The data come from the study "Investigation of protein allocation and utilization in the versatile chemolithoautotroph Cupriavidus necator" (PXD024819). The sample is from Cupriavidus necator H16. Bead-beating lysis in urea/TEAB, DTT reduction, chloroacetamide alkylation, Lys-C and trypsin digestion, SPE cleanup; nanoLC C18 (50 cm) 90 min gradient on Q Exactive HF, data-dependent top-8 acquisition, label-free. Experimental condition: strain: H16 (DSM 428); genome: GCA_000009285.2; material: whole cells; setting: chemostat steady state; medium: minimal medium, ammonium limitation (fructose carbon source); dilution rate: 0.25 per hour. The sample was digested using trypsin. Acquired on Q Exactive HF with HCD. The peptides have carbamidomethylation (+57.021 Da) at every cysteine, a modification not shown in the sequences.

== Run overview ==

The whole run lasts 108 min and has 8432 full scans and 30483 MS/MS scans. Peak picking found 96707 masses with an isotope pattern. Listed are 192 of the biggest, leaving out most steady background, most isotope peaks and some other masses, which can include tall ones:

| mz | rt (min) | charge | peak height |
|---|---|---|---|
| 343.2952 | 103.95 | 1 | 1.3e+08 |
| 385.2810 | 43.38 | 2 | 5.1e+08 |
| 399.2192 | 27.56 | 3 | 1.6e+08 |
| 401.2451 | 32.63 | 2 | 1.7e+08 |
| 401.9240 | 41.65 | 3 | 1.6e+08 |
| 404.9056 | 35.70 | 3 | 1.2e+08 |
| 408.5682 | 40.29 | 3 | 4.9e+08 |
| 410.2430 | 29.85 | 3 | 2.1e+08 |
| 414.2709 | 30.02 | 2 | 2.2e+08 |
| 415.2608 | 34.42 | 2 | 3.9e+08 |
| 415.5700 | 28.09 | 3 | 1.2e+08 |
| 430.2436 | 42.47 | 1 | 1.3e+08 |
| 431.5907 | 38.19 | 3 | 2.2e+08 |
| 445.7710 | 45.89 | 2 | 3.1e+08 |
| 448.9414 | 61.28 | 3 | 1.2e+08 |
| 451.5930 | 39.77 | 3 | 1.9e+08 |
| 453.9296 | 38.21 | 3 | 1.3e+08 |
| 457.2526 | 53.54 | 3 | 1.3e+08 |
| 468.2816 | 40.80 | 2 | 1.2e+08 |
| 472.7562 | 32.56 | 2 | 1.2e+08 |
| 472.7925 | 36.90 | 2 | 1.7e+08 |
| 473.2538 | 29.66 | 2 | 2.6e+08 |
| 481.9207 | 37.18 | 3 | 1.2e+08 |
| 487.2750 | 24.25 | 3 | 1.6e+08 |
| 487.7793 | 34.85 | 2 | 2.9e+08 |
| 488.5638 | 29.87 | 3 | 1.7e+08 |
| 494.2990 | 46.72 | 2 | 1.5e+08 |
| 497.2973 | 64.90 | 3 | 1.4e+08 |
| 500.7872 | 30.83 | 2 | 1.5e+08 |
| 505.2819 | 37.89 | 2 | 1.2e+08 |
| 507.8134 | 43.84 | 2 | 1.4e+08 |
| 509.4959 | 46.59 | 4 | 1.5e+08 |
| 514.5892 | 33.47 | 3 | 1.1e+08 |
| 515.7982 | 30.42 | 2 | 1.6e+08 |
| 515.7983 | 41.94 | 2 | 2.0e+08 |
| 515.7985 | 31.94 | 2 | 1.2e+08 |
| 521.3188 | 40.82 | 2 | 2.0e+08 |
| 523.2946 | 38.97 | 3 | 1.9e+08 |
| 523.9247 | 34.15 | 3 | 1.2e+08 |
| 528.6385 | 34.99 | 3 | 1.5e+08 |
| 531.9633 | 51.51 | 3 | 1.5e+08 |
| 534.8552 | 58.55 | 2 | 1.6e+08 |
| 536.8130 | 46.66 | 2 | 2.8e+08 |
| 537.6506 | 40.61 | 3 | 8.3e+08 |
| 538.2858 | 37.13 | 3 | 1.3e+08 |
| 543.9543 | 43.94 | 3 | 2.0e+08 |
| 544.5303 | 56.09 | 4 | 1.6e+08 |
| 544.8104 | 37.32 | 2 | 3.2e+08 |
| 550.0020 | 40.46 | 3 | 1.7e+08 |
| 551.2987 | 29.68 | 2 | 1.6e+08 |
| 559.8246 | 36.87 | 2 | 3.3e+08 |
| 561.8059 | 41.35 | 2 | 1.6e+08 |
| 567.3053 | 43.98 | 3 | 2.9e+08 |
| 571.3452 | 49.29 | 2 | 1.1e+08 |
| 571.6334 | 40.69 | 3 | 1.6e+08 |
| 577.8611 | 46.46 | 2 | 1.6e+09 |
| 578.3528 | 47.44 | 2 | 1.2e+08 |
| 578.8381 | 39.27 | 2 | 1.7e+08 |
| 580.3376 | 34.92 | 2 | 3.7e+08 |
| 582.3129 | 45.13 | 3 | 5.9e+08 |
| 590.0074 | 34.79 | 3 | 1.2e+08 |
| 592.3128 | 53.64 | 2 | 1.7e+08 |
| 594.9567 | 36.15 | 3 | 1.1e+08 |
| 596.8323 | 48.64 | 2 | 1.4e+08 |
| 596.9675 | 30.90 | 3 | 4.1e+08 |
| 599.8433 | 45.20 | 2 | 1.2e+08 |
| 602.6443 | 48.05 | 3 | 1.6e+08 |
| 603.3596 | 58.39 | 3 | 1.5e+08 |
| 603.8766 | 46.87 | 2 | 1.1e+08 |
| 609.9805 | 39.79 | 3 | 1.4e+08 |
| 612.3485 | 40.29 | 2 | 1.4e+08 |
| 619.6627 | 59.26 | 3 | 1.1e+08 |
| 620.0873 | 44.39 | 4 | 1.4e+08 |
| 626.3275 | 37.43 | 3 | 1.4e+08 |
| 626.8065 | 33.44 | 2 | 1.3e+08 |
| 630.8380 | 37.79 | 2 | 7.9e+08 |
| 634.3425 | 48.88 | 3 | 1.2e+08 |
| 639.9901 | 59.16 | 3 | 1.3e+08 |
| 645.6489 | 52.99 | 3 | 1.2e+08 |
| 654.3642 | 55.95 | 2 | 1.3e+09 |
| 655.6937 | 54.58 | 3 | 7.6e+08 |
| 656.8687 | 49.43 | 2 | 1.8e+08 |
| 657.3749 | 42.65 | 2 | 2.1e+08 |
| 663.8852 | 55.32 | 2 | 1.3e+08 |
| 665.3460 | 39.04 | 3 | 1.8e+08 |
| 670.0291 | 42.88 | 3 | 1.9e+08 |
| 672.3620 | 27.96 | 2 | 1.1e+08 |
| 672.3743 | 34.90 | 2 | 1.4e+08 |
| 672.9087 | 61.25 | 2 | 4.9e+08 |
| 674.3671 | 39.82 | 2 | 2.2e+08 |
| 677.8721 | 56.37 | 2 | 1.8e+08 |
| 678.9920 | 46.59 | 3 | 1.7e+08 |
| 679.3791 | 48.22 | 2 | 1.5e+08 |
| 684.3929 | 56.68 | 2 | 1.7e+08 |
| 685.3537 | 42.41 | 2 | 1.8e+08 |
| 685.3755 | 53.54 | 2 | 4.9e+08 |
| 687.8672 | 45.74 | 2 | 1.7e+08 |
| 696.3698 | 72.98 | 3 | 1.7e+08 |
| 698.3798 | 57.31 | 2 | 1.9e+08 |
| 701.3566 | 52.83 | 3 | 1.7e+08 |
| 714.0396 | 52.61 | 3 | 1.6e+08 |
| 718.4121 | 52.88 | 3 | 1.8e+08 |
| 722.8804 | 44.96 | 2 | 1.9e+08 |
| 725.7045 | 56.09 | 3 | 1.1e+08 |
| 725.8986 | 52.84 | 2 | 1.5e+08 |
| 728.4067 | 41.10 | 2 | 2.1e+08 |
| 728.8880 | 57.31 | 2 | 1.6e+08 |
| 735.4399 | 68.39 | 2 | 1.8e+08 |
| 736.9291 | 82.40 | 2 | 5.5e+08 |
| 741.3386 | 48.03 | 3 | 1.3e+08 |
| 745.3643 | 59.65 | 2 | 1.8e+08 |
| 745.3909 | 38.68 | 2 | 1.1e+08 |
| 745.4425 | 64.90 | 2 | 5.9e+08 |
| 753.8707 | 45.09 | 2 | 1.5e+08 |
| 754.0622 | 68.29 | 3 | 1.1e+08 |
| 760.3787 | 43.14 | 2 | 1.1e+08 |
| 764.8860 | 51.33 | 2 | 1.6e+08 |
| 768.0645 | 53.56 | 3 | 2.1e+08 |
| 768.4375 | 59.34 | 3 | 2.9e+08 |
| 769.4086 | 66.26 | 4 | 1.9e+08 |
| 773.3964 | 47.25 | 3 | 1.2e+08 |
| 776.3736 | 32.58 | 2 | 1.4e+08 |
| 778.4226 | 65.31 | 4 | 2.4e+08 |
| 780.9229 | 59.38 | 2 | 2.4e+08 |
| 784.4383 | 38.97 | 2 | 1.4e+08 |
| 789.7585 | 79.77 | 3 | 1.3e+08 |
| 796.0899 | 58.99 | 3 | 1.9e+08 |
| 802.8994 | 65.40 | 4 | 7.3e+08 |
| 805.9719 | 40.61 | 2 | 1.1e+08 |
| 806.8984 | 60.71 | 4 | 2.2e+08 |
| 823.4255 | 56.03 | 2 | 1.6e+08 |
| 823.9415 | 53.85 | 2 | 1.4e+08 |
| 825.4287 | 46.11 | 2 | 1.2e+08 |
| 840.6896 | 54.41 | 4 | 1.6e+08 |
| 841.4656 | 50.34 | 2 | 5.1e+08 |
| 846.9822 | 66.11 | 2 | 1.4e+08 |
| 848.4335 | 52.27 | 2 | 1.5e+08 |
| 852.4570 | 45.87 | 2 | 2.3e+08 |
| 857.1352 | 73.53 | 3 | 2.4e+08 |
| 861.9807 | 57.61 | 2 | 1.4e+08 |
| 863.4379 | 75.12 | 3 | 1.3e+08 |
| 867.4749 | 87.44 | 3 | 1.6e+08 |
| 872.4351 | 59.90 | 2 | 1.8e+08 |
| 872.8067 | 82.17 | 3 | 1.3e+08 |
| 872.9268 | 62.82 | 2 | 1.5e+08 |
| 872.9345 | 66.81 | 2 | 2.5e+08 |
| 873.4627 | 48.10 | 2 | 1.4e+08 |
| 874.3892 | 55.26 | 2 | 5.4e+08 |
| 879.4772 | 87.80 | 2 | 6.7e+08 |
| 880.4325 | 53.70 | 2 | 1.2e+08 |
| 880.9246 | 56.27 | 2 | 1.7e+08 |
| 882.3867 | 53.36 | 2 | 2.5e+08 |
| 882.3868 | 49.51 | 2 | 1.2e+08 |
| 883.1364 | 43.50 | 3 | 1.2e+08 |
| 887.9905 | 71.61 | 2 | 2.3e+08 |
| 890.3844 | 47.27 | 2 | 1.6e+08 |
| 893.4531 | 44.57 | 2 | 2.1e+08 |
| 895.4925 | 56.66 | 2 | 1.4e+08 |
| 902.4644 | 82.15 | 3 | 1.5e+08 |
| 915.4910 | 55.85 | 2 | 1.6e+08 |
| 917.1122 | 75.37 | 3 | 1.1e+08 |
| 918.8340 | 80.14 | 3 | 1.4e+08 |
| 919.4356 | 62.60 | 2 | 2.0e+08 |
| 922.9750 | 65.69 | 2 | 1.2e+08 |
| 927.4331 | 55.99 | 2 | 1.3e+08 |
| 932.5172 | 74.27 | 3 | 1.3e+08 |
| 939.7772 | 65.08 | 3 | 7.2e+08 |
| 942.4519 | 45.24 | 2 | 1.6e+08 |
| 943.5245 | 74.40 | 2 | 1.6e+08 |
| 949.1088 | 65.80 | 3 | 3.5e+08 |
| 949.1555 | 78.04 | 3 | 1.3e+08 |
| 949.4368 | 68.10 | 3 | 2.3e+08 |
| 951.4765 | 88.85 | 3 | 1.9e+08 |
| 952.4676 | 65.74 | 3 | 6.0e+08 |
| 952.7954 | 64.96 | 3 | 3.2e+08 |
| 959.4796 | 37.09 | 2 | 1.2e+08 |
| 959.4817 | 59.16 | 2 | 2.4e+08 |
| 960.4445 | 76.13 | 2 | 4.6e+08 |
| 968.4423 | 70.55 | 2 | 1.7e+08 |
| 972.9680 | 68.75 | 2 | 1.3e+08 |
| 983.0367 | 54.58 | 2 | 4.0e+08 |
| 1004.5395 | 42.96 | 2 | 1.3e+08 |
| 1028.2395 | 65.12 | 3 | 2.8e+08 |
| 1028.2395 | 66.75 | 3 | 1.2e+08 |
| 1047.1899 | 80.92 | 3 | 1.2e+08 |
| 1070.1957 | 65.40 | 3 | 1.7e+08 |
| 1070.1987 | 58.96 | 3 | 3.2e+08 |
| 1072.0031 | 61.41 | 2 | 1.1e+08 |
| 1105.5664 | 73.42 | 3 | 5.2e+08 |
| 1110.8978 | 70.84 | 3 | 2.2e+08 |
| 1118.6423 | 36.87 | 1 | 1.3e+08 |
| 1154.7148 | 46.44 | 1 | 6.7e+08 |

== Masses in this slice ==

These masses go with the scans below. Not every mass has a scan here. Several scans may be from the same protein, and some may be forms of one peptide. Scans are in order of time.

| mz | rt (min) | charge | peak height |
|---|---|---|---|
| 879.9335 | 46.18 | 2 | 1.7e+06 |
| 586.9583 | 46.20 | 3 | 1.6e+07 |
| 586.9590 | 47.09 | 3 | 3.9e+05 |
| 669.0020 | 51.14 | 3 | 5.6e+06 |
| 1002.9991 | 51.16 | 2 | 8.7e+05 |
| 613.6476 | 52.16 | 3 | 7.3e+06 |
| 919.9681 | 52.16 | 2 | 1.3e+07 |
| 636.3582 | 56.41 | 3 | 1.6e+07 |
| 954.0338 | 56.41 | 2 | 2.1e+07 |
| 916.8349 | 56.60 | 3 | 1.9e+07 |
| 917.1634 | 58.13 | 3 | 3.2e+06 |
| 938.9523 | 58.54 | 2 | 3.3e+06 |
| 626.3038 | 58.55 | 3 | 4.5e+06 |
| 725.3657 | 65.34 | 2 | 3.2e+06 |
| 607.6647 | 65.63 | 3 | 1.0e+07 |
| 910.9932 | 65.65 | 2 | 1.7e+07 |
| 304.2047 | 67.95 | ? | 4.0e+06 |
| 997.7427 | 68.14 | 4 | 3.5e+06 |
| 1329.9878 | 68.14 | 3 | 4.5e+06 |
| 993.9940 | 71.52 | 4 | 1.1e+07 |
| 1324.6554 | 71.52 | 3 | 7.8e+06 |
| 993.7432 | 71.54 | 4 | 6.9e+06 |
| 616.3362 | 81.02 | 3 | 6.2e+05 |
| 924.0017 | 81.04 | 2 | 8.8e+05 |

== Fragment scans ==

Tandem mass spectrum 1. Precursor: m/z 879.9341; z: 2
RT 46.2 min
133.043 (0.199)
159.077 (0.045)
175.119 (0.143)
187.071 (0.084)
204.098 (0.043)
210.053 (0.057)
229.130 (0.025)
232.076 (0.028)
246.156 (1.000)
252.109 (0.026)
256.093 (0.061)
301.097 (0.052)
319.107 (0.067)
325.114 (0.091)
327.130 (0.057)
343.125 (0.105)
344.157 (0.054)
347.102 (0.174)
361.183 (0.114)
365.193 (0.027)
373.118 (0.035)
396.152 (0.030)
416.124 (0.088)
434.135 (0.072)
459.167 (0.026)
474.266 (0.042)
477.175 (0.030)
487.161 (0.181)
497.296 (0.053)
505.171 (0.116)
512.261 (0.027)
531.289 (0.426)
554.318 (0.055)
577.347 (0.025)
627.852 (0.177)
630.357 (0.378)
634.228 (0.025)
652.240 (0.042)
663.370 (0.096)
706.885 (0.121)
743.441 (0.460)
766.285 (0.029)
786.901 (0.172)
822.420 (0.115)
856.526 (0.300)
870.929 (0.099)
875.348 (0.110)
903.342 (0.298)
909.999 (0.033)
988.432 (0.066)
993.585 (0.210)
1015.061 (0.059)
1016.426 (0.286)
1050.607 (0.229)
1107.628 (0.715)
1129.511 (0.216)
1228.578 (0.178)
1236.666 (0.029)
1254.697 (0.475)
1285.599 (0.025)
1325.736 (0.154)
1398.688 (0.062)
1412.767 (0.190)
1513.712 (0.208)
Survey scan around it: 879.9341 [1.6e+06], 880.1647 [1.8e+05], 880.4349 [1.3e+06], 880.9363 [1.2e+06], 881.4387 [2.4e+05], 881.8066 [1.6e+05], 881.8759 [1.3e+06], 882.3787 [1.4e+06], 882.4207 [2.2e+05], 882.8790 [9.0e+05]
Fragment annotation: y1 = 175.119; y2 = 246.156; y3 = 361.183; y4 = 474.266; y5 = 531.289; y6 = 630.357; y7 = 743.441; y8 = 856.526; y9 = 993.585; y9^2 = 497.296; y10 = 1050.607; y11 = 1107.628; y11^2 = 554.318; y12 = 1254.697; y12^2 = 627.852; y13 = 1325.736; y13^2 = 663.370; y14 = 1412.767; y14^2 = 706.885; y15^2 = 786.901; y16^2 = 822.420; b2 = 187.071; b3 = 347.102; b4 = 434.135; b5 = 505.171; b6 = 652.240; b8 = 766.285; b9 = 903.342; b10 = 1016.426; b11 = 1129.511; b12 = 1228.578; b13 = 1285.599; b14 = 1398.688; b15 = 1513.712; y2-17 = 229.130; y3-17 = 344.157; b4-18 = 416.124; b5-18 = 487.161; b6-18 = 634.228; a2 = 159.077; a3 = 319.107; a5 = 477.175; a9 = 875.348; a10 = 988.432; prec-18^2 = 870.929; internal-AC = 232.076; internal-GGH = 252.109; internal-GGHI = 365.193; immonium C(cam) = 133.043
Top hit: DACSAFGGHIIVGLDAR, confident, 99%
Source protein: 1-(5-phosphoribosyl)-5-[(5-phosphoribosylamino)methylideneamino] imidazole-4-carboxamide isomerase (hisA, Q0K692)

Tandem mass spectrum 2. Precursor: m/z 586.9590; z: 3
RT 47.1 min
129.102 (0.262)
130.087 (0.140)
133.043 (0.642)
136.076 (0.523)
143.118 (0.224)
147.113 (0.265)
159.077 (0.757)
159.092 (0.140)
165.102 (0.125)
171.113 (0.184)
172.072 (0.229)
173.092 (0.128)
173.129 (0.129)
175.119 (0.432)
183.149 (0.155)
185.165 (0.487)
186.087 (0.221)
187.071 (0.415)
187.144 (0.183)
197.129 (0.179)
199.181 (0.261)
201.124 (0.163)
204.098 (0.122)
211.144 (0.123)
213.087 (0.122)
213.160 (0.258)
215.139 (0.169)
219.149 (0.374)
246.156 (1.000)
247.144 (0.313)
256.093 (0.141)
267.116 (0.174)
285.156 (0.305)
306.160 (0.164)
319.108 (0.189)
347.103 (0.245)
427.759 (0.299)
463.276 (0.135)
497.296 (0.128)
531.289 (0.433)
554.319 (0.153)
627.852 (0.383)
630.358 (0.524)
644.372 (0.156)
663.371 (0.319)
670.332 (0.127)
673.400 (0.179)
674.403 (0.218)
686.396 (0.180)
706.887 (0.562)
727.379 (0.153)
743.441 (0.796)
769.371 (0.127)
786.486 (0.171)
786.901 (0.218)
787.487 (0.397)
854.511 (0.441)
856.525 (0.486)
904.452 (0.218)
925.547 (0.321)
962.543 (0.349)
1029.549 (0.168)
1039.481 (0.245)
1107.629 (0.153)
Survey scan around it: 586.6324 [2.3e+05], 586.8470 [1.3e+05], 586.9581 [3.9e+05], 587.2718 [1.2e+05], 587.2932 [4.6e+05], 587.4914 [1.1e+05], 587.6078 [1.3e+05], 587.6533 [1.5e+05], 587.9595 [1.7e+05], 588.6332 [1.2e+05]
Same neutral mass as scan 1, in a different charge state. The peaks in common include that scan's y8, y9^2, y11, y11^2, y12^2, y13^2, y14^2 and y15^2.
Fragment annotation: y1 = 175.119; y2 = 246.156; y5 = 531.289; y6 = 630.358; y7 = 743.441; y8 = 856.525; y9^2 = 497.296; y11 = 1107.629; y11^2 = 554.319; y12^2 = 627.852; y13^2 = 663.371; y14^2 = 706.887; y15^2 = 786.901; b2 = 187.071; b3 = 347.103; a2 = 159.077; a3 = 319.108; immonium C(cam) = 133.043
Top hit: DACSAFGGHIIVGLDAR, confident, 99%
Source protein: 1-(5-phosphoribosyl)-5-[(5-phosphoribosylamino)methylideneamino] imidazole-4-carboxamide isomerase (hisA, Q0K692)

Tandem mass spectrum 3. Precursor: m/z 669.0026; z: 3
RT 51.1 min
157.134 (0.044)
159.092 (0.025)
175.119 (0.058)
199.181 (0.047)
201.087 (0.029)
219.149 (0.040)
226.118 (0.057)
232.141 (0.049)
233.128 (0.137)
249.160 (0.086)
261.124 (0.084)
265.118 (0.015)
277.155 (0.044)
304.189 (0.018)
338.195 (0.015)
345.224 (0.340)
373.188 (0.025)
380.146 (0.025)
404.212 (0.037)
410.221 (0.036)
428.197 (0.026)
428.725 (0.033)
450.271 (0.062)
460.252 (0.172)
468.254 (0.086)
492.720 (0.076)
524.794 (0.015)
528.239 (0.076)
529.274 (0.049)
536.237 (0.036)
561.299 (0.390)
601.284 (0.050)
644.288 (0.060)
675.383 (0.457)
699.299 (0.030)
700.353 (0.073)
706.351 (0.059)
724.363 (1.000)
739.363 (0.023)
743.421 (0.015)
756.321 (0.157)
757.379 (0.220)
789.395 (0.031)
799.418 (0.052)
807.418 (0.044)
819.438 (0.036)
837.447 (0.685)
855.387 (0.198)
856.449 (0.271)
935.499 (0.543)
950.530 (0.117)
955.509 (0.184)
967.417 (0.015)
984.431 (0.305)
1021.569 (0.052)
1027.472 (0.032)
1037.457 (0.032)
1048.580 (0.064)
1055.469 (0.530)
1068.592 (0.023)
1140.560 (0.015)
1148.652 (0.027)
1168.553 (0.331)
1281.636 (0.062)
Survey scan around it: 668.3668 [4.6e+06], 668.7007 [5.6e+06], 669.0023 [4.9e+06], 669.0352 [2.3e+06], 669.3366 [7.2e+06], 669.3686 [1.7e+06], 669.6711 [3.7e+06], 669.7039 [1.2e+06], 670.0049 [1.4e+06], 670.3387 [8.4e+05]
Fragment annotation: y1 = 175.119; y2 = 232.141; y3 = 345.224; y4 = 460.252; y5 = 561.299; y6 = 724.363; y7 = 837.447; y8 = 950.530; y9 = 1021.569; b4 = 536.237; b5 = 699.299; b6 = 756.321; b7 = 855.387; b7^2 = 428.197; b8 = 984.431; b8^2 = 492.720; b9 = 1055.469; b9^2 = 528.239; b10 = 1168.553; b11 = 1281.636; y6-18 = 706.351; y7-18 = 819.438; y7-18^2 = 410.221; b9-18 = 1037.457; a9 = 1027.472; a10 = 1140.560; internal-EA = 201.087; internal-IY-28 = 249.160; internal-YT = 265.118; internal-IY = 277.155; internal-YTD = 380.146
Top hit: KYEDYGVEAIIYTDIGR, confident, 99%
Source protein: 1-(5-phosphoribosyl)-5-[(5-phosphoribosylamino)methylideneamino] imidazole-4-carboxamide isomerase (hisA, Q0K692)
Another precursor seems to contribute: GVKDEDIVVLPYPQFGVK/3 at m/z 668.37, with y4 = 450.271; b6 = 644.288; y6 = 675.383; y8 = 935.499; b9 = 955.509; y9 = 1048.580; b10 = 1068.592

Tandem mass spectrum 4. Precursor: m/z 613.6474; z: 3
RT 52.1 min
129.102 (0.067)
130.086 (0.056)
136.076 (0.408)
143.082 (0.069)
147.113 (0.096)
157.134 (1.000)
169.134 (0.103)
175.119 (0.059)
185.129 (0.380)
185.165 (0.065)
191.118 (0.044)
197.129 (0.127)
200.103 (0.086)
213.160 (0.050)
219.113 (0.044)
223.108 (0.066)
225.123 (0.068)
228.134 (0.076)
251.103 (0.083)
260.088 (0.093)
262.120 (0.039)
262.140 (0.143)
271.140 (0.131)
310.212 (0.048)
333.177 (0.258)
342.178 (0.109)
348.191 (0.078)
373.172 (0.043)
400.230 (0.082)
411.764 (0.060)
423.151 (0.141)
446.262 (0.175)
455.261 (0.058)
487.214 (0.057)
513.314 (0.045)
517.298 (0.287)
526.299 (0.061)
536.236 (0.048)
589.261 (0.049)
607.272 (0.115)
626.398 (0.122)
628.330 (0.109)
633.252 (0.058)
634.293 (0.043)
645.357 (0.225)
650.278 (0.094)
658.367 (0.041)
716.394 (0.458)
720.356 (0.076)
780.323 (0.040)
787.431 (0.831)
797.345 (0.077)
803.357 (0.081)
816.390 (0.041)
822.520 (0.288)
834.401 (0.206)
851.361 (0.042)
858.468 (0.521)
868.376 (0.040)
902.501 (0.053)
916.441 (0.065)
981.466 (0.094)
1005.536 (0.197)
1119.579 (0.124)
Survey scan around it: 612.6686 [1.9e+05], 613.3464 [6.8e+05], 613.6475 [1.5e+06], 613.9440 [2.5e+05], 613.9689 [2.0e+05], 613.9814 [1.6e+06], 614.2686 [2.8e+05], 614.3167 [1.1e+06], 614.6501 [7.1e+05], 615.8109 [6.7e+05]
Fragment annotation: y1 = 147.113; y2 = 262.140; y3 = 333.177; y4 = 446.262; y5 = 517.298; y6 = 645.357; y7 = 716.394; y8 = 787.431; y9 = 858.468; y10 = 1005.536; y11 = 1119.579; b2 = 185.129; b3 = 348.191; b6 = 607.272; b7 = 720.356; b8 = 834.401; b9 = 981.466; y1-18 = 129.102; y1-17 = 130.086; y6-17 = 628.330; b6-18 = 589.261; b8-18 = 816.390; a2 = 157.134; internal-AA = 143.082; internal-FA-28 = 191.118; internal-AQ = 200.103; internal-FA = 219.113; internal-YS-28 = 223.108; internal-LN = 228.134; internal-YS = 251.103; internal-SGD = 260.088; internal-NF = 262.120; internal-AAQ = 271.140; internal-AAAQ = 342.178; internal-SGDL = 373.172; internal-YSGD = 423.151; immonium Y = 136.076
Top hit: AIYSGDLNFAAAQALADK, confident, 99%
Source protein: 1-(5-phosphoribosyl)-5-[(5-phosphoribosylamino)methylideneamino] imidazole-4-carboxamide isomerase (hisA, Q0K692)

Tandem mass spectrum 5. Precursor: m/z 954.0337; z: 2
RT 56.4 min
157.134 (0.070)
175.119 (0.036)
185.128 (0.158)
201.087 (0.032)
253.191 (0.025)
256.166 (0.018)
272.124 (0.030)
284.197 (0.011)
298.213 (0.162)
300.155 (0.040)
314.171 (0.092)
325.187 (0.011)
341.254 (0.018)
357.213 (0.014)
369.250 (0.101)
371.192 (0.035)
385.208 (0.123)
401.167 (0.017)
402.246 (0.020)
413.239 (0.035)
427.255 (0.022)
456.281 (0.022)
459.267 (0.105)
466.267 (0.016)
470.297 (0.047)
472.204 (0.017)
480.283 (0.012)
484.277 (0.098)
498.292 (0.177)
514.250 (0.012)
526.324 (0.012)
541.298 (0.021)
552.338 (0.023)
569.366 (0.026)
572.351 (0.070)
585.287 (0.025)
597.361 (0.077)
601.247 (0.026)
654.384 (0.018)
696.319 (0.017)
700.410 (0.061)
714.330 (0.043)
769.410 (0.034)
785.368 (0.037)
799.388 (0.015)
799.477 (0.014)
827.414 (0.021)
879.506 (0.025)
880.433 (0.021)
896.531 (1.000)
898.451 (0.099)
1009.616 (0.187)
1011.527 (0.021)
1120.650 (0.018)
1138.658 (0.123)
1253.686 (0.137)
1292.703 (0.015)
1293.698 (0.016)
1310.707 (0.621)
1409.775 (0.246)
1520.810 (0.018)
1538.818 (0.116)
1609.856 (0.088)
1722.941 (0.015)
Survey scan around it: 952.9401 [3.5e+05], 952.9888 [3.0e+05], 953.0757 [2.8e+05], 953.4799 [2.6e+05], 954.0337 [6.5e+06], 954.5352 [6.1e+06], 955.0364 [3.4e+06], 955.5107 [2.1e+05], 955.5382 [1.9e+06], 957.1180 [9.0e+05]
Fragment annotation: y1 = 175.119; y4 = 402.246; y5 = 459.267; y6 = 572.351; y7 = 700.410; y8 = 799.477; y9 = 896.531; y10 = 1009.616; y11 = 1138.658; y12 = 1253.686; y13 = 1310.707; y14 = 1409.775; y15 = 1538.818; y16 = 1609.856; y17 = 1722.941; b2 = 185.128; b3 = 298.213; b4 = 369.250; b5 = 498.292; b6 = 597.361; b7 = 654.384; b8 = 769.410; b9 = 898.451; b10 = 1011.527; y9-17 = 879.506; y11-18 = 1120.650; y13-18 = 1292.703; y15-18 = 1520.810; b5-18 = 480.283; b9-18 = 880.433; a2 = 157.134; a4 = 341.254; a5 = 470.297; a6 = 569.366; internal-AE = 201.087; internal-VGD = 272.124; internal-AEV = 300.155; internal-IAE = 314.171; internal-PVQ = 325.187; internal-EVGD = 401.167; internal-IAEV = 413.239; internal-IIAE = 427.255; y13-18 iso1 = 1293.698
Top hit: AIIAEVGDEIPVQLGGGIR, confident, 99%
Source protein: 1-(5-phosphoribosyl)-5-[(5-phosphoribosylamino)methylideneamino] imidazole-4-carboxamide isomerase (hisA, Q0K692)

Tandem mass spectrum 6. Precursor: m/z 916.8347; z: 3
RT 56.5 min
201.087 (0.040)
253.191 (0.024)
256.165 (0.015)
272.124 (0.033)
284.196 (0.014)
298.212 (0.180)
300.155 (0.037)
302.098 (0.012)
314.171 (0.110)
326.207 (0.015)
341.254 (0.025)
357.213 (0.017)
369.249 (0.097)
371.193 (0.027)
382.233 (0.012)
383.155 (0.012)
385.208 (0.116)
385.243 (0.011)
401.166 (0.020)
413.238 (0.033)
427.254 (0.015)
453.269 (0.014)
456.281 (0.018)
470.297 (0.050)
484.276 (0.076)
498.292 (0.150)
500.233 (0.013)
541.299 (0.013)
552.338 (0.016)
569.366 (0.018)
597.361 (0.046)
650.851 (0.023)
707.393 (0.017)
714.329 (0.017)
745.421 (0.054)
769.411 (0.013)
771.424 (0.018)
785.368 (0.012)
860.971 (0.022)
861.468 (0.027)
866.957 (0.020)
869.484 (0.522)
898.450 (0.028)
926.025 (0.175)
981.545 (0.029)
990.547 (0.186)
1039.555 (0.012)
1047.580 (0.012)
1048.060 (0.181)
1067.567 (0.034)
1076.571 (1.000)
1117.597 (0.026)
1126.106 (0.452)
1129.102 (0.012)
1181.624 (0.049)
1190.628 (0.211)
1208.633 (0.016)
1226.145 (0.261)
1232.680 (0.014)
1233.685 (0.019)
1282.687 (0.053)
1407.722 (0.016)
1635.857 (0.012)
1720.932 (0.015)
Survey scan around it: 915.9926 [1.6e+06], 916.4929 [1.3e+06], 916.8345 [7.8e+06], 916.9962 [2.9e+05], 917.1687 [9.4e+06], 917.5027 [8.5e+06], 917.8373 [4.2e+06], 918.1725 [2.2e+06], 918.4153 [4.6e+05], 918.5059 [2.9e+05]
Against scan 5, this peptide measures about 841.43 Da heavier. The peaks in common include that scan's b3, b4, b5, b6, b8 and b9.
Fragment annotation: y6 = 745.421; y12^2 = 650.851; y13^2 = 707.393; y14^2 = 771.424; y16^2 = 869.484; y17^2 = 926.025; y18^2 = 990.547; y19^2 = 1048.060; y20^2 = 1076.571; y21^2 = 1126.106; y22^2 = 1190.628; y23^2 = 1226.145; y24^2 = 1282.687; b3 = 298.212; b4 = 369.249; b5 = 498.292; b6 = 597.361; b8 = 769.411; b9 = 898.450; y16-17 = 1720.932; y16-17^2 = 860.971; y18-18^2 = 981.545; y19-17^2 = 1039.555; y20-18^2 = 1067.567; y21-17^2 = 1117.597; y22-18^2 = 1181.624; a4 = 341.254; a5 = 470.297; a6 = 569.366; internal-AE = 201.087; internal-VGD = 272.124; internal-AEV = 300.155; internal-GDE = 302.098; internal-IAE = 314.171; internal-EVGD = 401.166; internal-IAEV = 413.238; internal-IIAE = 427.254; y16-17^2 iso1 = 861.468
Top hit: AIIAEVGDEIPVQLGGGIRDLNTIER, confident, 99%
Source protein: 1-(5-phosphoribosyl)-5-[(5-phosphoribosylamino)methylideneamino] imidazole-4-carboxamide isomerase (hisA, Q0K692)

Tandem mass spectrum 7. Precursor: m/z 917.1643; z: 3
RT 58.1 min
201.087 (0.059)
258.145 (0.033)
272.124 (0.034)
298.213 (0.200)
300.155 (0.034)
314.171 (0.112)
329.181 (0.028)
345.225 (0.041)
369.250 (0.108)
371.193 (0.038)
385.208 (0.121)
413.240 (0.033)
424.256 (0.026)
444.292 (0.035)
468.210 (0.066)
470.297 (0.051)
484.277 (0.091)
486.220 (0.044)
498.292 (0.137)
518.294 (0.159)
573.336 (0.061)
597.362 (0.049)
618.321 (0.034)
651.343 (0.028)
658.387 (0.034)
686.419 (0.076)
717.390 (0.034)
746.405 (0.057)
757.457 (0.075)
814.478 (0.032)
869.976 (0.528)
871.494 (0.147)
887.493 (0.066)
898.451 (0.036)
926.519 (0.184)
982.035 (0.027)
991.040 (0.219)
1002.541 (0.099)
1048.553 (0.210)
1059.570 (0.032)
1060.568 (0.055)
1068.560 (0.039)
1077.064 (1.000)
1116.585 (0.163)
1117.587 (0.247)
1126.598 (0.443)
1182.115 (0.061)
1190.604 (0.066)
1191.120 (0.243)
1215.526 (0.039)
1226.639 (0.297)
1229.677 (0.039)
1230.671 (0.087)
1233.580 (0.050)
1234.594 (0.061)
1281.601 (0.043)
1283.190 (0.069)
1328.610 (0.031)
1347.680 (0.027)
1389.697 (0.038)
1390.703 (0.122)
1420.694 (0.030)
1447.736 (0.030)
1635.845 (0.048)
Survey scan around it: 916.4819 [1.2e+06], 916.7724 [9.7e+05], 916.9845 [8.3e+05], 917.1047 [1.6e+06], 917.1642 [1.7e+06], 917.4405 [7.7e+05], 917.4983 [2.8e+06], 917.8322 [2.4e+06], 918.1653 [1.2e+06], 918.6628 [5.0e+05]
Against scan 6, this peptide measures about 0.99 Da heavier. The peaks in common include scan 6's b3, b4, b5, b6 and b9. Shifted by that mass, divided by the ion's charge: scan 6's y6 to 746.405, y12^2 to 651.343, y16^2 to 869.976, y17^2 to 926.519, y18^2 to 991.040.
Fragment annotation: y4 = 518.294; y6 = 746.405; y12^2 = 651.343; y16^2 = 869.976; y17^2 = 926.519; y18^2 = 991.040; y19^2 = 1048.553; y20^2 = 1077.064; y21^2 = 1126.598; y22^2 = 1191.120; y23^2 = 1226.639; y24^2 = 1283.190; b3 = 298.213; b4 = 369.250; b5 = 498.292; b6 = 597.362; b9 = 898.451; b20^2 = 1002.541; y18-18^2 = 982.035; y20-17^2 = 1068.560; y21-18^2 = 1117.587; y22-18^2 = 1182.115; a5 = 470.297; internal-AE = 201.087; internal-VGD = 272.124; internal-AEV = 300.155; internal-IAE = 314.171; internal-IAEV = 413.240
Top hit: AIIAEVGDEIPVQLGGGIRDLN(deam)TIER, fairly confident, 90%
Source protein: 1-(5-phosphoribosyl)-5-[(5-phosphoribosylamino)methylideneamino] imidazole-4-carboxamide isomerase (hisA, Q0K692)

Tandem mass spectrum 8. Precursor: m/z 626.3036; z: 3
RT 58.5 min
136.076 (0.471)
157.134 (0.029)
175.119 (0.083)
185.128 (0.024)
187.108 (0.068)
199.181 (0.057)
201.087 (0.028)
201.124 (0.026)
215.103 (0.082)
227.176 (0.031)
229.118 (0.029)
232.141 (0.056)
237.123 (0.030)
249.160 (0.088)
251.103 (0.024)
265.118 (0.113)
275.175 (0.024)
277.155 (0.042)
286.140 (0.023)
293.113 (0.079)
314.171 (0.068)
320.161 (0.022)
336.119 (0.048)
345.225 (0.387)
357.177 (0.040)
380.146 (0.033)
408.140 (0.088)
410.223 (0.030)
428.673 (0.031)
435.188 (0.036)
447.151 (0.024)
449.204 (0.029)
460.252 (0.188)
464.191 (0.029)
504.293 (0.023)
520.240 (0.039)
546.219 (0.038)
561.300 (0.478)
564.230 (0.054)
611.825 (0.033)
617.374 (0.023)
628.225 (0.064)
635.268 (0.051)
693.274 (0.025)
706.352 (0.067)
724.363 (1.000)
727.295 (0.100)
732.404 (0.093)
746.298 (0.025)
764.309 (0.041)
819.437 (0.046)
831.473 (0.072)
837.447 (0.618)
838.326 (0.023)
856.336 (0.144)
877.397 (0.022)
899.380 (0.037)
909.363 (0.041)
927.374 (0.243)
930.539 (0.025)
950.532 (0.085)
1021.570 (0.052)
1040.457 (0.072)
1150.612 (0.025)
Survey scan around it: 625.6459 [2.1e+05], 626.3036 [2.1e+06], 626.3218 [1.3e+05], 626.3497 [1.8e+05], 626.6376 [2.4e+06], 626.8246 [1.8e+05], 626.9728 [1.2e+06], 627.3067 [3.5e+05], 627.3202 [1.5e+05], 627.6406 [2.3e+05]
Relative to scan 3, the neutral mass is about 128.10 Da lighter. Shared peaks include scan 3's y2, y3, y4, y5, y6, y7, y8 and y9. Shifted by that mass: that scan's b4 to 408.140 (b3 here), b6 to 628.225 (b5 here), b7 to 727.295 (b6 here), b8 to 856.336 (b7 here), b9 to 927.374 (b8 here).
Fragment annotation: y1 = 175.119; y2 = 232.141; y3 = 345.225; y4 = 460.252; y5 = 561.300; y6 = 724.363; y7 = 837.447; y8 = 950.532; y9 = 1021.570; y10 = 1150.612; b2 = 293.113; b3 = 408.140; b5 = 628.225; b6 = 727.295; b7 = 856.336; b8 = 927.374; b9 = 1040.457; y6-18 = 706.352; y7-18 = 819.437; y7-18^2 = 410.223; b7-18 = 838.326; b8-18 = 909.363; a2 = 265.118; a3 = 380.146; a8 = 899.380; internal-AI-28 = 157.134; internal-AI = 185.128; internal-II-28 = 199.181; internal-EA = 201.087; internal-VE-28 = 201.124; internal-II = 227.176; internal-VE = 229.118; internal-IY-28 = 249.160; internal-IY = 277.155; internal-GVE = 286.140; internal-EAI = 314.171; internal-YGV = 320.161; internal-DYG = 336.119; internal-GVEA = 357.177; internal-DYGV = 435.188; internal-YGVE = 449.204; immonium Y = 136.076
Top hit: YEDYGVEAIIYTDIGR, confident, 99%
Source protein: 1-(5-phosphoribosyl)-5-[(5-phosphoribosylamino)methylideneamino] imidazole-4-carboxamide isomerase (hisA, Q0K692)

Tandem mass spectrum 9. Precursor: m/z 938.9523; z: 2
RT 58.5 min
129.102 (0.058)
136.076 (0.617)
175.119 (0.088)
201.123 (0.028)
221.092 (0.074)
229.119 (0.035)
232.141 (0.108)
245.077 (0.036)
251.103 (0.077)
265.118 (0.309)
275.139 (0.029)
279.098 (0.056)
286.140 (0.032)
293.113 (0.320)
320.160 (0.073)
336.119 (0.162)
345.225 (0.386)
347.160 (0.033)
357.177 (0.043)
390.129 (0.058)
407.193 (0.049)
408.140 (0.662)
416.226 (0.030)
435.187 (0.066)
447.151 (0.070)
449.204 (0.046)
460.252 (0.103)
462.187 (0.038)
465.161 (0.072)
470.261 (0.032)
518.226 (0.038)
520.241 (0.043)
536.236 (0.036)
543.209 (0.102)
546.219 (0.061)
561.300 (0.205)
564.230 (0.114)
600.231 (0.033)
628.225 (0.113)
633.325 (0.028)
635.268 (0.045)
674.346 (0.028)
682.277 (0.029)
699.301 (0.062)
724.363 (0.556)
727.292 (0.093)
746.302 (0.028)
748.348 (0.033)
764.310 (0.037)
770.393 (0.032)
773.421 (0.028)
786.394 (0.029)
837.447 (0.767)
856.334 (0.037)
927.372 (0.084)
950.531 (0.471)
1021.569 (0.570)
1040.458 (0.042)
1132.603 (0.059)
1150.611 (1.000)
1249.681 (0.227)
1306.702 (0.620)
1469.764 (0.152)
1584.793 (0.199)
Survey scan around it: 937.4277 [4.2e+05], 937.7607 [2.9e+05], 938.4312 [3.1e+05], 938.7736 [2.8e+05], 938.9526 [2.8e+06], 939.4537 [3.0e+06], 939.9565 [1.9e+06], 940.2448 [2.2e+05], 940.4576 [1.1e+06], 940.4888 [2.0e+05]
The same neutral mass as scan 8, in a different charge state and at about the same time. Recurring here: scan 8's y3, y4, y5, y6, y7, y8, y9 and y10.
Fragment annotation: y1 = 175.119; y2 = 232.141; y3 = 345.225; y4 = 460.252; y5 = 561.300; y6 = 724.363; y7 = 837.447; y8 = 950.531; y9 = 1021.569; y10 = 1150.611; y11 = 1249.681; y12 = 1306.702; y13 = 1469.764; y14 = 1584.793; b2 = 293.113; b3 = 408.140; b5 = 628.225; b6 = 727.292; b7 = 856.334; b8 = 927.372; b9 = 1040.458; y10-18 = 1132.603; b3-18 = 390.129; a2 = 265.118; a5 = 600.231; a6 = 699.301; internal-VE-28 = 201.123; internal-YG = 221.092; internal-VE = 229.119; internal-ED = 245.077; internal-DY-28 = 251.103; internal-DY = 279.098; internal-GVE = 286.140; internal-YGV = 320.160; internal-DYG = 336.119; internal-GVEA = 357.177; internal-DYGV = 435.187; internal-YGVE = 449.204; internal-EDYG = 465.161; immonium Y = 136.076
Top hit: YEDYGVEAIIYTDIGR, confident, 99%
Source protein: 1-(5-phosphoribosyl)-5-[(5-phosphoribosylamino)methylideneamino] imidazole-4-carboxamide isomerase (hisA, Q0K692)

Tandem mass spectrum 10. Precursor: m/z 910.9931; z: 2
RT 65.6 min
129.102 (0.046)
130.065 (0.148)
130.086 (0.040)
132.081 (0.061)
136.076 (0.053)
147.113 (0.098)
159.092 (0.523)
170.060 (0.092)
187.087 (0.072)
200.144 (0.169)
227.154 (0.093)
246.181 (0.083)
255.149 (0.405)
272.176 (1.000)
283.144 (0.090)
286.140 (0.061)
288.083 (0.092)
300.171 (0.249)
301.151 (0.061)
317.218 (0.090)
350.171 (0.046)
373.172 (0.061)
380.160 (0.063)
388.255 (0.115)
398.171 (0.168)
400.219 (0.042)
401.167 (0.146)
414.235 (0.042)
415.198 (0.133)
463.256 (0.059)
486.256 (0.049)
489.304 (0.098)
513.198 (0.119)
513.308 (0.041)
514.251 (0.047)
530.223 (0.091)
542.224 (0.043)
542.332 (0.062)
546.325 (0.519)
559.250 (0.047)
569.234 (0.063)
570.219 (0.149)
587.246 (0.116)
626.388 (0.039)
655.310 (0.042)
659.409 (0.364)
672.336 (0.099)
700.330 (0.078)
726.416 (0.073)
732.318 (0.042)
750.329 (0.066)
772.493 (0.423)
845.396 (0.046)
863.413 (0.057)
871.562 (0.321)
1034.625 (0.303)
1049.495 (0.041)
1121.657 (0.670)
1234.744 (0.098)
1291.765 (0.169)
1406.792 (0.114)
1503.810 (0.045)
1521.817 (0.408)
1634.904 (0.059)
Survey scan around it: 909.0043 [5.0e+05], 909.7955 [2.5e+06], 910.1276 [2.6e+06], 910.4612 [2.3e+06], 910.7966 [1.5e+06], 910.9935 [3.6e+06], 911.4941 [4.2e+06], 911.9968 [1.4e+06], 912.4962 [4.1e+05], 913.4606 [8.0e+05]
Fragment annotation: y1 = 147.113; y2 = 246.181; y3 = 317.218; y4 = 388.255; y5 = 489.304; y6 = 546.325; y7 = 659.409; y8 = 772.493; y9 = 871.562; y10 = 1034.625; y11 = 1121.657; y12 = 1234.744; y13 = 1291.765; y14 = 1406.792; y15 = 1521.817; y16 = 1634.904; b2 = 300.171; b3 = 415.198; b4 = 530.223; b5 = 587.246; b6 = 700.330; b9 = 1049.495; y1-18 = 129.102; y1-17 = 130.086; y15-18 = 1503.810; b5-18 = 569.234; a2 = 272.176; a5 = 559.250; a6 = 672.336; internal-DGL = 286.140; internal-DDG = 288.083; internal-GTAA = 301.151; internal-SYV = 350.171; internal-DGLS = 373.172; internal-LDDG = 401.167; internal-LSYV = 463.256; immonium Y = 136.076; immonium W = 159.092
Top hit: WLDDGLSYVIIGTAAVK, confident, 99%
Source protein: 1-(5-phosphoribosyl)-5-[(5-phosphoribosylamino)methylideneamino] imidazole-4-carboxamide isomerase (hisA, Q0K692)

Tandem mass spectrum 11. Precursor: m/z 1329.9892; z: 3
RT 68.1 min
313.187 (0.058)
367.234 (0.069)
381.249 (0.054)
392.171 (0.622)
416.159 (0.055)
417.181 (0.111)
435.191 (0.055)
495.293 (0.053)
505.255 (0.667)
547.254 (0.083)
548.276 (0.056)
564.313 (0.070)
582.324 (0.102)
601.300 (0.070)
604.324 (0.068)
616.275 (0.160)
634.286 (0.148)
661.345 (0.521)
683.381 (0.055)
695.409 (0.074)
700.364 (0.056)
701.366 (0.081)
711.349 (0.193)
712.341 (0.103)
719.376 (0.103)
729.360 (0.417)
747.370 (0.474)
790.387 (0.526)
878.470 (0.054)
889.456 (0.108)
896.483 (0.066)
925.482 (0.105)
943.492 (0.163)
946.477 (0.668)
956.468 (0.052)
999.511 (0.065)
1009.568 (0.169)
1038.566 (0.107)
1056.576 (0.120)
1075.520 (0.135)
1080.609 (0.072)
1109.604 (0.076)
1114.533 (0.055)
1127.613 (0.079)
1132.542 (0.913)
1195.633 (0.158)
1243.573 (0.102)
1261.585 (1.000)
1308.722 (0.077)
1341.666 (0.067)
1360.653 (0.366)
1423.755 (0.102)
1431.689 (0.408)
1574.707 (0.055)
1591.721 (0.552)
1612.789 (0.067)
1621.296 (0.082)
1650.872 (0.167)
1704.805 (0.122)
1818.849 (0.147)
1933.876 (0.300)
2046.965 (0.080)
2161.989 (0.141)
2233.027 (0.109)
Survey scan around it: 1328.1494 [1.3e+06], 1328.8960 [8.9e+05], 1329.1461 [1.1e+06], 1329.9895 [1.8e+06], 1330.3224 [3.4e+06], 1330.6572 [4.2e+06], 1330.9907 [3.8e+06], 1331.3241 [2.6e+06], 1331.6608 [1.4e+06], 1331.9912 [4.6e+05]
Fragment annotation: y3 = 392.171; y4 = 505.255; y5 = 604.324; y6 = 661.345; y7 = 790.387; y8 = 889.456; y9 = 946.477; y10 = 1075.520; y11 = 1132.542; y12 = 1261.585; y13 = 1360.653; y14 = 1431.689; y15 = 1591.721; y16 = 1704.805; y17 = 1818.849; y18 = 1933.876; y19 = 2046.965; y20 = 2161.989; y21 = 2233.027; y32^2 = 1621.296; b3 = 313.187; b5 = 547.254; b6 = 634.286; b7 = 747.370; b9 = 943.492; b10 = 1056.576; b11 = 1127.613; y11-18 = 1114.533; y12-18 = 1243.573; y15-17 = 1574.707; y32-17^2 = 1612.789; b6-18 = 616.275; b7-18 = 729.360; b9-18 = 925.482; b10-18 = 1038.566; b11-18 = 1109.604; b15-18 = 1423.755; a7 = 719.376; internal-PVIA = 381.249; internal-SM(ox)SI = 435.191
Top hit: LAQSM(ox)SIPVIASGGLSNLADIDNLCAVEGEGVEGVICGR, confident, 99%
Source protein: 1-(5-phosphoribosyl)-5-[(5-phosphoribosylamino)methylideneamino] imidazole-4-carboxamide isomerase (hisA, Q0K692)

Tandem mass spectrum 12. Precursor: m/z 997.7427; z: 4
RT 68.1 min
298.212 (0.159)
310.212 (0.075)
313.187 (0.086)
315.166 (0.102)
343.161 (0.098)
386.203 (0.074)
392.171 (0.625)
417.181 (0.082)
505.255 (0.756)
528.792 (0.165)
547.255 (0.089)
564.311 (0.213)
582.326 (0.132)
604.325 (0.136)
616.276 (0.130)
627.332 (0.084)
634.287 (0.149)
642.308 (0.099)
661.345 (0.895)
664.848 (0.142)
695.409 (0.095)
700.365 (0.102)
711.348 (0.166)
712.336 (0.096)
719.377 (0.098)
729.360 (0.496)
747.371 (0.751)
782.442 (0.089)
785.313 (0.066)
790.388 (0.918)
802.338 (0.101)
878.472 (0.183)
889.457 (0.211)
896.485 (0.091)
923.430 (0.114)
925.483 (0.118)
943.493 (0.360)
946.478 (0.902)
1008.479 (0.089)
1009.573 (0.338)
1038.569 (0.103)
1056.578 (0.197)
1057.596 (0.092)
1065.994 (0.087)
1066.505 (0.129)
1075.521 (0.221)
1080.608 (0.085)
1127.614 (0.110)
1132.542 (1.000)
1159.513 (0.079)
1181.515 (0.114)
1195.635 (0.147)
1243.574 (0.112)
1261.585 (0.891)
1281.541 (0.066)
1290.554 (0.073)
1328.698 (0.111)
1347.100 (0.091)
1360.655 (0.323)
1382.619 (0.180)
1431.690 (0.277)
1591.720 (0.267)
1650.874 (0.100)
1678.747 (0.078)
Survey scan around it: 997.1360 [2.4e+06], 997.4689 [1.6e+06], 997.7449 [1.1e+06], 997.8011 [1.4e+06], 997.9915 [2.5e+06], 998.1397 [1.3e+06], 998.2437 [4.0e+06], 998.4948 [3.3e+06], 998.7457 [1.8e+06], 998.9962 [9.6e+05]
Same neutral mass as scan 11, in a different charge state and at about the same time. Recurring here: scan 11's y8, y9, y10, y11, y12, y13, y14 and y15.
Fragment annotation: y3 = 392.171; y4 = 505.255; y5 = 604.325; y6 = 661.345; y7 = 790.388; y8 = 889.457; y9 = 946.478; y10 = 1075.521; y11 = 1132.542; y12 = 1261.585; y13 = 1360.655; y14 = 1431.690; y15 = 1591.720; b3 = 313.187; b5 = 547.255; b6 = 634.287; b7 = 747.371; b9 = 943.493; b10 = 1056.578; b11 = 1127.614; b14 = 1328.698; y12-18 = 1243.574; b6-18 = 616.276; b7-18 = 729.360; b9-18 = 925.483; b10-18 = 1038.569; a7 = 719.377; internal-IPV = 310.212; internal-LSN = 315.166; internal-IDN = 343.161; internal-SNLA = 386.203
Top hit: LAQSM(ox)SIPVIASGGLSNLADIDNLCAVEGEGVEGVICGR, confident, 99%
Source protein: 1-(5-phosphoribosyl)-5-[(5-phosphoribosylamino)methylideneamino] imidazole-4-carboxamide isomerase (hisA, Q0K692)

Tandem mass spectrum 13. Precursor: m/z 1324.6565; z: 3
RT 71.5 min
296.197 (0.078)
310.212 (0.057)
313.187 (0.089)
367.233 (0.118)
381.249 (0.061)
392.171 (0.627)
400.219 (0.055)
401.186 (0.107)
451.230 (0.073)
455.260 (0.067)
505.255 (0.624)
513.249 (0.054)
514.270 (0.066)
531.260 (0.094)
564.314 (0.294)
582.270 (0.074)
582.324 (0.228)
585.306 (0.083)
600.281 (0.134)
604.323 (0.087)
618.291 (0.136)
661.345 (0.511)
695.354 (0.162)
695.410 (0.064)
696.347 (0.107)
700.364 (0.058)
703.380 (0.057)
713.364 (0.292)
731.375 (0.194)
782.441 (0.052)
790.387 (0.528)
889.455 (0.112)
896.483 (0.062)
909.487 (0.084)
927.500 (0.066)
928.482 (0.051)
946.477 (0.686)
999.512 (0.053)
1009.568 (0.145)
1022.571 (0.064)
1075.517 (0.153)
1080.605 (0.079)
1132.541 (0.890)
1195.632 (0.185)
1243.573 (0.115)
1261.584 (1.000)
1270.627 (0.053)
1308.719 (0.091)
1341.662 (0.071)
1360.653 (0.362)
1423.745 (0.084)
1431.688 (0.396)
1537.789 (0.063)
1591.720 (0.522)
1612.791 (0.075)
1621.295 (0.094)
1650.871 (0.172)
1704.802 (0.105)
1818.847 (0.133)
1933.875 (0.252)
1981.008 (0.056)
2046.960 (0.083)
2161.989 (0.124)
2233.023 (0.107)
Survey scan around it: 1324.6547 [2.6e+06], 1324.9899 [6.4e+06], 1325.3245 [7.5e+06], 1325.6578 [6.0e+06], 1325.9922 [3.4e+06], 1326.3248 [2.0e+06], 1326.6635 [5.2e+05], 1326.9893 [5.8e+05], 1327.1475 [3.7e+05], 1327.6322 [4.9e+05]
Against scan 12, the neutral mass is about 15.99 Da lighter. The peaks in common include that scan's y8, y9, y10, y11, y12, y13, y14 and y15. Shifted by that mass: that scan's b5 to 531.260, b6 to 618.291, b7 to 731.375, b9 to 927.500.
Fragment annotation: y3 = 392.171; y4 = 505.255; y5 = 604.323; y6 = 661.345; y7 = 790.387; y8 = 889.455; y9 = 946.477; y10 = 1075.517; y11 = 1132.541; y12 = 1261.584; y13 = 1360.653; y14 = 1431.688; y15 = 1591.720; y16 = 1704.802; y17 = 1818.847; y18 = 1933.875; y19 = 2046.960; y20 = 2161.989; y21 = 2233.023; y32^2 = 1621.295; b3 = 313.187; b4 = 400.219; b5 = 531.260; b6 = 618.291; b7 = 731.375; b9 = 927.500; y12-18 = 1243.573; y32-17^2 = 1612.791; b5-18 = 513.249; b6-18 = 600.281; b7-18 = 713.364; b9-18 = 909.487; b10-18 = 1022.571; a7 = 703.380; internal-IPV = 310.212; internal-PVIA = 381.249
Top hit: LAQSMSIPVIASGGLSNLADIDNLCAVEGEGVEGVICGR, confident, 99%
Source protein: 1-(5-phosphoribosyl)-5-[(5-phosphoribosylamino)methylideneamino] imidazole-4-carboxamide isomerase (hisA, Q0K692)

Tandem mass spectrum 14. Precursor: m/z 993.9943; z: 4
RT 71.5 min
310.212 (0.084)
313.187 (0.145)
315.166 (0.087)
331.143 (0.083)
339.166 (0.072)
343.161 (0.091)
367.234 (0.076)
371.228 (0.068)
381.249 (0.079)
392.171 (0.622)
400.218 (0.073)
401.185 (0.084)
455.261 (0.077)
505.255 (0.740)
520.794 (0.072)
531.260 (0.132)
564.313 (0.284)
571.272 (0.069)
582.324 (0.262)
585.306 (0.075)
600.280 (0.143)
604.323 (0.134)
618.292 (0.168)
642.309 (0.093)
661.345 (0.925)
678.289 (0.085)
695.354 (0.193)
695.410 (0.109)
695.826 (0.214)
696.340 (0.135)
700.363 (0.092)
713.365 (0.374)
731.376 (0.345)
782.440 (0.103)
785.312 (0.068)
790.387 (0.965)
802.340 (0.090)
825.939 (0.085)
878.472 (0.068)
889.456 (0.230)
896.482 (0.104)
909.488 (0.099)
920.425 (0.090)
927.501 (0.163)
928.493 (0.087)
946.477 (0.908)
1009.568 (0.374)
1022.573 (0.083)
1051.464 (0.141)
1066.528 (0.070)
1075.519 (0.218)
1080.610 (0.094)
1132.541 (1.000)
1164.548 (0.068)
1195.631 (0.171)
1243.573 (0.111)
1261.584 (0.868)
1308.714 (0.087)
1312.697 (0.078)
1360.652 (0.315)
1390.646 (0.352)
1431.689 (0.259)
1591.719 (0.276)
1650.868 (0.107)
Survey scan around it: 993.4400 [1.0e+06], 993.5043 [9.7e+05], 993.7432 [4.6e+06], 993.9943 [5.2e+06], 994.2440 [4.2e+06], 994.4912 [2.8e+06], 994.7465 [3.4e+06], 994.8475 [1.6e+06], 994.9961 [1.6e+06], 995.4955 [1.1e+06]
Fragment annotation: y3 = 392.171; y4 = 505.255; y5 = 604.323; y6 = 661.345; y7 = 790.387; y8 = 889.456; y9 = 946.477; y10 = 1075.519; y11 = 1132.541; y12 = 1261.584; y13 = 1360.652; y14 = 1431.689; y15 = 1591.719; b3 = 313.187; b4 = 400.218; b5 = 531.260; b6 = 618.292; b7 = 731.376; b9 = 927.501; b14 = 1312.697; y12-18 = 1243.573; y22-18^2 = 1164.548; b6-18 = 600.280; b7-18 = 713.365; b9-18 = 909.488; b10-18 = 1022.573; internal-IPV = 310.212; internal-LSN = 315.166; internal-CAV = 331.143; internal-IDN = 343.161; internal-VIAS = 371.228; internal-PVIA = 381.249
Top hit: LAQSMSIPVIASGGLSNLADIDNLCAVEGEGVEGVICGR at M+1, confident, 98%
Source protein: 1-(5-phosphoribosyl)-5-[(5-phosphoribosylamino)methylideneamino] imidazole-4-carboxamide isomerase (hisA, Q0K692)

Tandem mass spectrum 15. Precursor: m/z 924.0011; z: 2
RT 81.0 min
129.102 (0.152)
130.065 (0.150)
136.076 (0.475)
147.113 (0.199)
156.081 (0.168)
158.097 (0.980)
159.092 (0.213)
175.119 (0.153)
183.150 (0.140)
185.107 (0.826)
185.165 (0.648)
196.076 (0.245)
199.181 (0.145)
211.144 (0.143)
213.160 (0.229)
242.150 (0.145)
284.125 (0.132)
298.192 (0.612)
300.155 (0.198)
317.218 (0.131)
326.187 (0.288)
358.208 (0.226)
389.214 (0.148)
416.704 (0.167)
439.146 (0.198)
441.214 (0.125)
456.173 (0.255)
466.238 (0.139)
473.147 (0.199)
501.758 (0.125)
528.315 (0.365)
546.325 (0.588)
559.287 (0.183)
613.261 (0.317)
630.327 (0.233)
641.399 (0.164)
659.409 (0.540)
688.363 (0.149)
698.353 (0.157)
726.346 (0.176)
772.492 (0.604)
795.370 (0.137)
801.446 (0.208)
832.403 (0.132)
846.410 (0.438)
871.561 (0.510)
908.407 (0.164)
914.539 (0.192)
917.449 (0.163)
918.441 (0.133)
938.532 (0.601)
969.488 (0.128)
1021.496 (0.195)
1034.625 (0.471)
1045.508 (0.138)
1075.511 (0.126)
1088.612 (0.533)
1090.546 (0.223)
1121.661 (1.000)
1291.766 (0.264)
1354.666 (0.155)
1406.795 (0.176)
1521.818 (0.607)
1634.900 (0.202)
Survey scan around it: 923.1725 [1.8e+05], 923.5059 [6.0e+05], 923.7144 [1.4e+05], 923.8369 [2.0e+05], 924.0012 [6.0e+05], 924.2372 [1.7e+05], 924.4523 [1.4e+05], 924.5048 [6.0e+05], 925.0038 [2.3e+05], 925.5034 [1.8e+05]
Relative to scan 10, the neutral mass is about 26.02 Da heavier. Recurring here: scan 10's y8, y9, y10, y11, y13, y14, y15 and y16. Shifted by that mass: scan 10's b2 to 326.187, b3 to 441.214, b5 to 613.261, b6 to 726.346, b9 to 1075.511.
Fragment annotation: y1 = 147.113; y3 = 317.218; y6 = 546.325; y7 = 659.409; y8 = 772.492; y9 = 871.561; y10 = 1034.625; y11 = 1121.661; y13 = 1291.766; y14 = 1406.795; y15 = 1521.818; y16 = 1634.900; b2 = 326.187; b3 = 441.214; b5 = 613.261; b6 = 726.346; b9 = 1075.511; y1-18 = 129.102; y6-18 = 528.315; y7-18 = 641.399; b7-18 = 795.370; a1 = 185.107; a2 = 298.192; a6 = 698.353; internal-VI-28 = 185.165; internal-VI = 213.160; internal-AAV = 242.150; immonium Y = 136.076; immonium W = 159.092
Top hit: (+26)-WLDDGLSYVIIGTAAVK, leaning, 75%
Source protein: 1-(5-phosphoribosyl)-5-[(5-phosphoribosylamino)methylideneamino] imidazole-4-carboxamide isomerase (hisA, Q0K692), if the peptide is right

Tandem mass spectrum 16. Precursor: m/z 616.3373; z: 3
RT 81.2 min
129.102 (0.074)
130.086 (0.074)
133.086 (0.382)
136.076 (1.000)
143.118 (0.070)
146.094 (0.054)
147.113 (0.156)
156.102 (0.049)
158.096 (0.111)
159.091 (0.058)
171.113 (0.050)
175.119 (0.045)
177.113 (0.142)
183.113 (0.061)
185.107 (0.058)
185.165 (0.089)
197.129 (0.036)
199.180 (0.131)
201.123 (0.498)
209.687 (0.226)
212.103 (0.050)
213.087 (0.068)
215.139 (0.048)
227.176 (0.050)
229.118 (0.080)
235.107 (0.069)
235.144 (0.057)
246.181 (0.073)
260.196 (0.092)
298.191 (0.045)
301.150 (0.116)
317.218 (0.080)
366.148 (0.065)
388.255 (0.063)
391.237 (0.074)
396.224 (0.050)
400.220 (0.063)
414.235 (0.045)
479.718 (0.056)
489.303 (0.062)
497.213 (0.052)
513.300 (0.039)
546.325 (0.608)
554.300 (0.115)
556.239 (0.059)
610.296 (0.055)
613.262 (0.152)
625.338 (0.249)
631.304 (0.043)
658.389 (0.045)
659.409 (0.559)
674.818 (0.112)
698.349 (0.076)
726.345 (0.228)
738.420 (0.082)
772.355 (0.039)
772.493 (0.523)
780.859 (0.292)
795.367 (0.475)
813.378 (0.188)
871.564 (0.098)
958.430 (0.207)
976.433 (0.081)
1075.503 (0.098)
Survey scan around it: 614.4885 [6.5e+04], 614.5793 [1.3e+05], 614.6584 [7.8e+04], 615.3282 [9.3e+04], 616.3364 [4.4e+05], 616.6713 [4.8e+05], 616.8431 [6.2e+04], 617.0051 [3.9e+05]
Compared with scan 10, this peptide measures about 26.02 Da heavier. Recurring here: that scan's y2, y3, y4, y5, y6, y7, y8 and y9. Shifted by that mass: that scan's b4 to 556.239, b5 to 613.262, b6 to 726.345, b9 to 1075.503.
Fragment annotation: y1 = 147.113; y2 = 246.181; y3 = 317.218; y4 = 388.255; y5 = 489.303; y6 = 546.325; y7 = 659.409; y8 = 772.493; y9 = 871.564; b4 = 556.239; b5 = 613.262; b6 = 726.345; b7 = 813.378; b8 = 976.433; b9 = 1075.503; y1-18 = 129.102; y1-17 = 130.086; b7-18 = 795.367; b8-18 = 958.430; a1 = 185.107; a2 = 298.191; a6 = 698.349; internal-GL-28 = 143.118; internal-GL = 171.113; internal-LS-18 = 183.113; internal-II-28 = 199.180; internal-LS = 201.123; internal-II = 227.176; internal-LD = 229.118; internal-GTAA = 301.150; immonium Y = 136.076; immonium W = 159.091
Top hit: (+26)-WLDDGLSYVIIGTAAVK, fairly confident, 90%
Source protein: 1-(5-phosphoribosyl)-5-[(5-phosphoribosylamino)methylideneamino] imidazole-4-carboxamide isomerase (hisA, Q0K692)

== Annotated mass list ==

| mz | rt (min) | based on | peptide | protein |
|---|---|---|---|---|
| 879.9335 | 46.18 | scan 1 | DACSAFGGHIIVGLDAR | hisA |
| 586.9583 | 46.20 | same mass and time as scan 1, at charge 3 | DACSAFGGHIIVGLDAR | hisA |
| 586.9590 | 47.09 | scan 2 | DACSAFGGHIIVGLDAR | hisA |
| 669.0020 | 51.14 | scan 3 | KYEDYGVEAIIYTDIGR | hisA |
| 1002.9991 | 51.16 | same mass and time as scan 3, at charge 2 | KYEDYGVEAIIYTDIGR | hisA |
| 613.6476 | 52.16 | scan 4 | AIYSGDLNFAAAQALADK | hisA |
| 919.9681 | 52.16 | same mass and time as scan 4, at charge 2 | AIYSGDLNFAAAQALADK | hisA |
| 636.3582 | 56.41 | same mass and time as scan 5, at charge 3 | AIIAEVGDEIPVQLGGGIR | hisA |
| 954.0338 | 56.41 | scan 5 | AIIAEVGDEIPVQLGGGIR | hisA |
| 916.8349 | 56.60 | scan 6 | AIIAEVGDEIPVQLGGGIRDLNTIER | hisA |
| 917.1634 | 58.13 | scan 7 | AIIAEVGDEIPVQLGGGIRDLN(deam)TIER | hisA |
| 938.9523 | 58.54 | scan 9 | YEDYGVEAIIYTDIGR | hisA |
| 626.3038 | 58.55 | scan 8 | YEDYGVEAIIYTDIGR | hisA |
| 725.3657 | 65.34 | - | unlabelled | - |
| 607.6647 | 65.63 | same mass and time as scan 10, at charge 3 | WLDDGLSYVIIGTAAVK | hisA |
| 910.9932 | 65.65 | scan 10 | WLDDGLSYVIIGTAAVK | hisA |
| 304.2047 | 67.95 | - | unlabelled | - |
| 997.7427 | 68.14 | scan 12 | LAQSM(ox)SIPVIASGGLSNLADIDNLCAVEGEGVEGVICGR | hisA |
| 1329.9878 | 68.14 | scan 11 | LAQSM(ox)SIPVIASGGLSNLADIDNLCAVEGEGVEGVICGR | hisA |
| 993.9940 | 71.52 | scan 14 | LAQSMSIPVIASGGLSNLADIDNLCAVEGEGVEGVICGR at M+1 | hisA |
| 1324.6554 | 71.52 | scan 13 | LAQSMSIPVIASGGLSNLADIDNLCAVEGEGVEGVICGR | hisA |
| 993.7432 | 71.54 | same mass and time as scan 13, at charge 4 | LAQSMSIPVIASGGLSNLADIDNLCAVEGEGVEGVICGR | hisA |
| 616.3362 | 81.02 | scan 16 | (+26)-WLDDGLSYVIIGTAAVK | hisA |
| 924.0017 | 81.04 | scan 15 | (+26)-WLDDGLSYVIIGTAAVK (uncertain) | hisA, if the peptide is right |

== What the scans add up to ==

- Scans 1, 2, 3, 4, 5, 6, 7, 8, 9, 10, 11, 12, 13, 14 and 16: 8 peptides of 1-(5-phosphoribosyl)-5-[(5-phosphoribosylamino)methylideneamino] imidazole-4-carboxamide isomerase (hisA, Q0K692). These scans cover residues 68-110, 117-133, 156-172 and 187-243 of its 248 residues. Scan 15 may belong here too.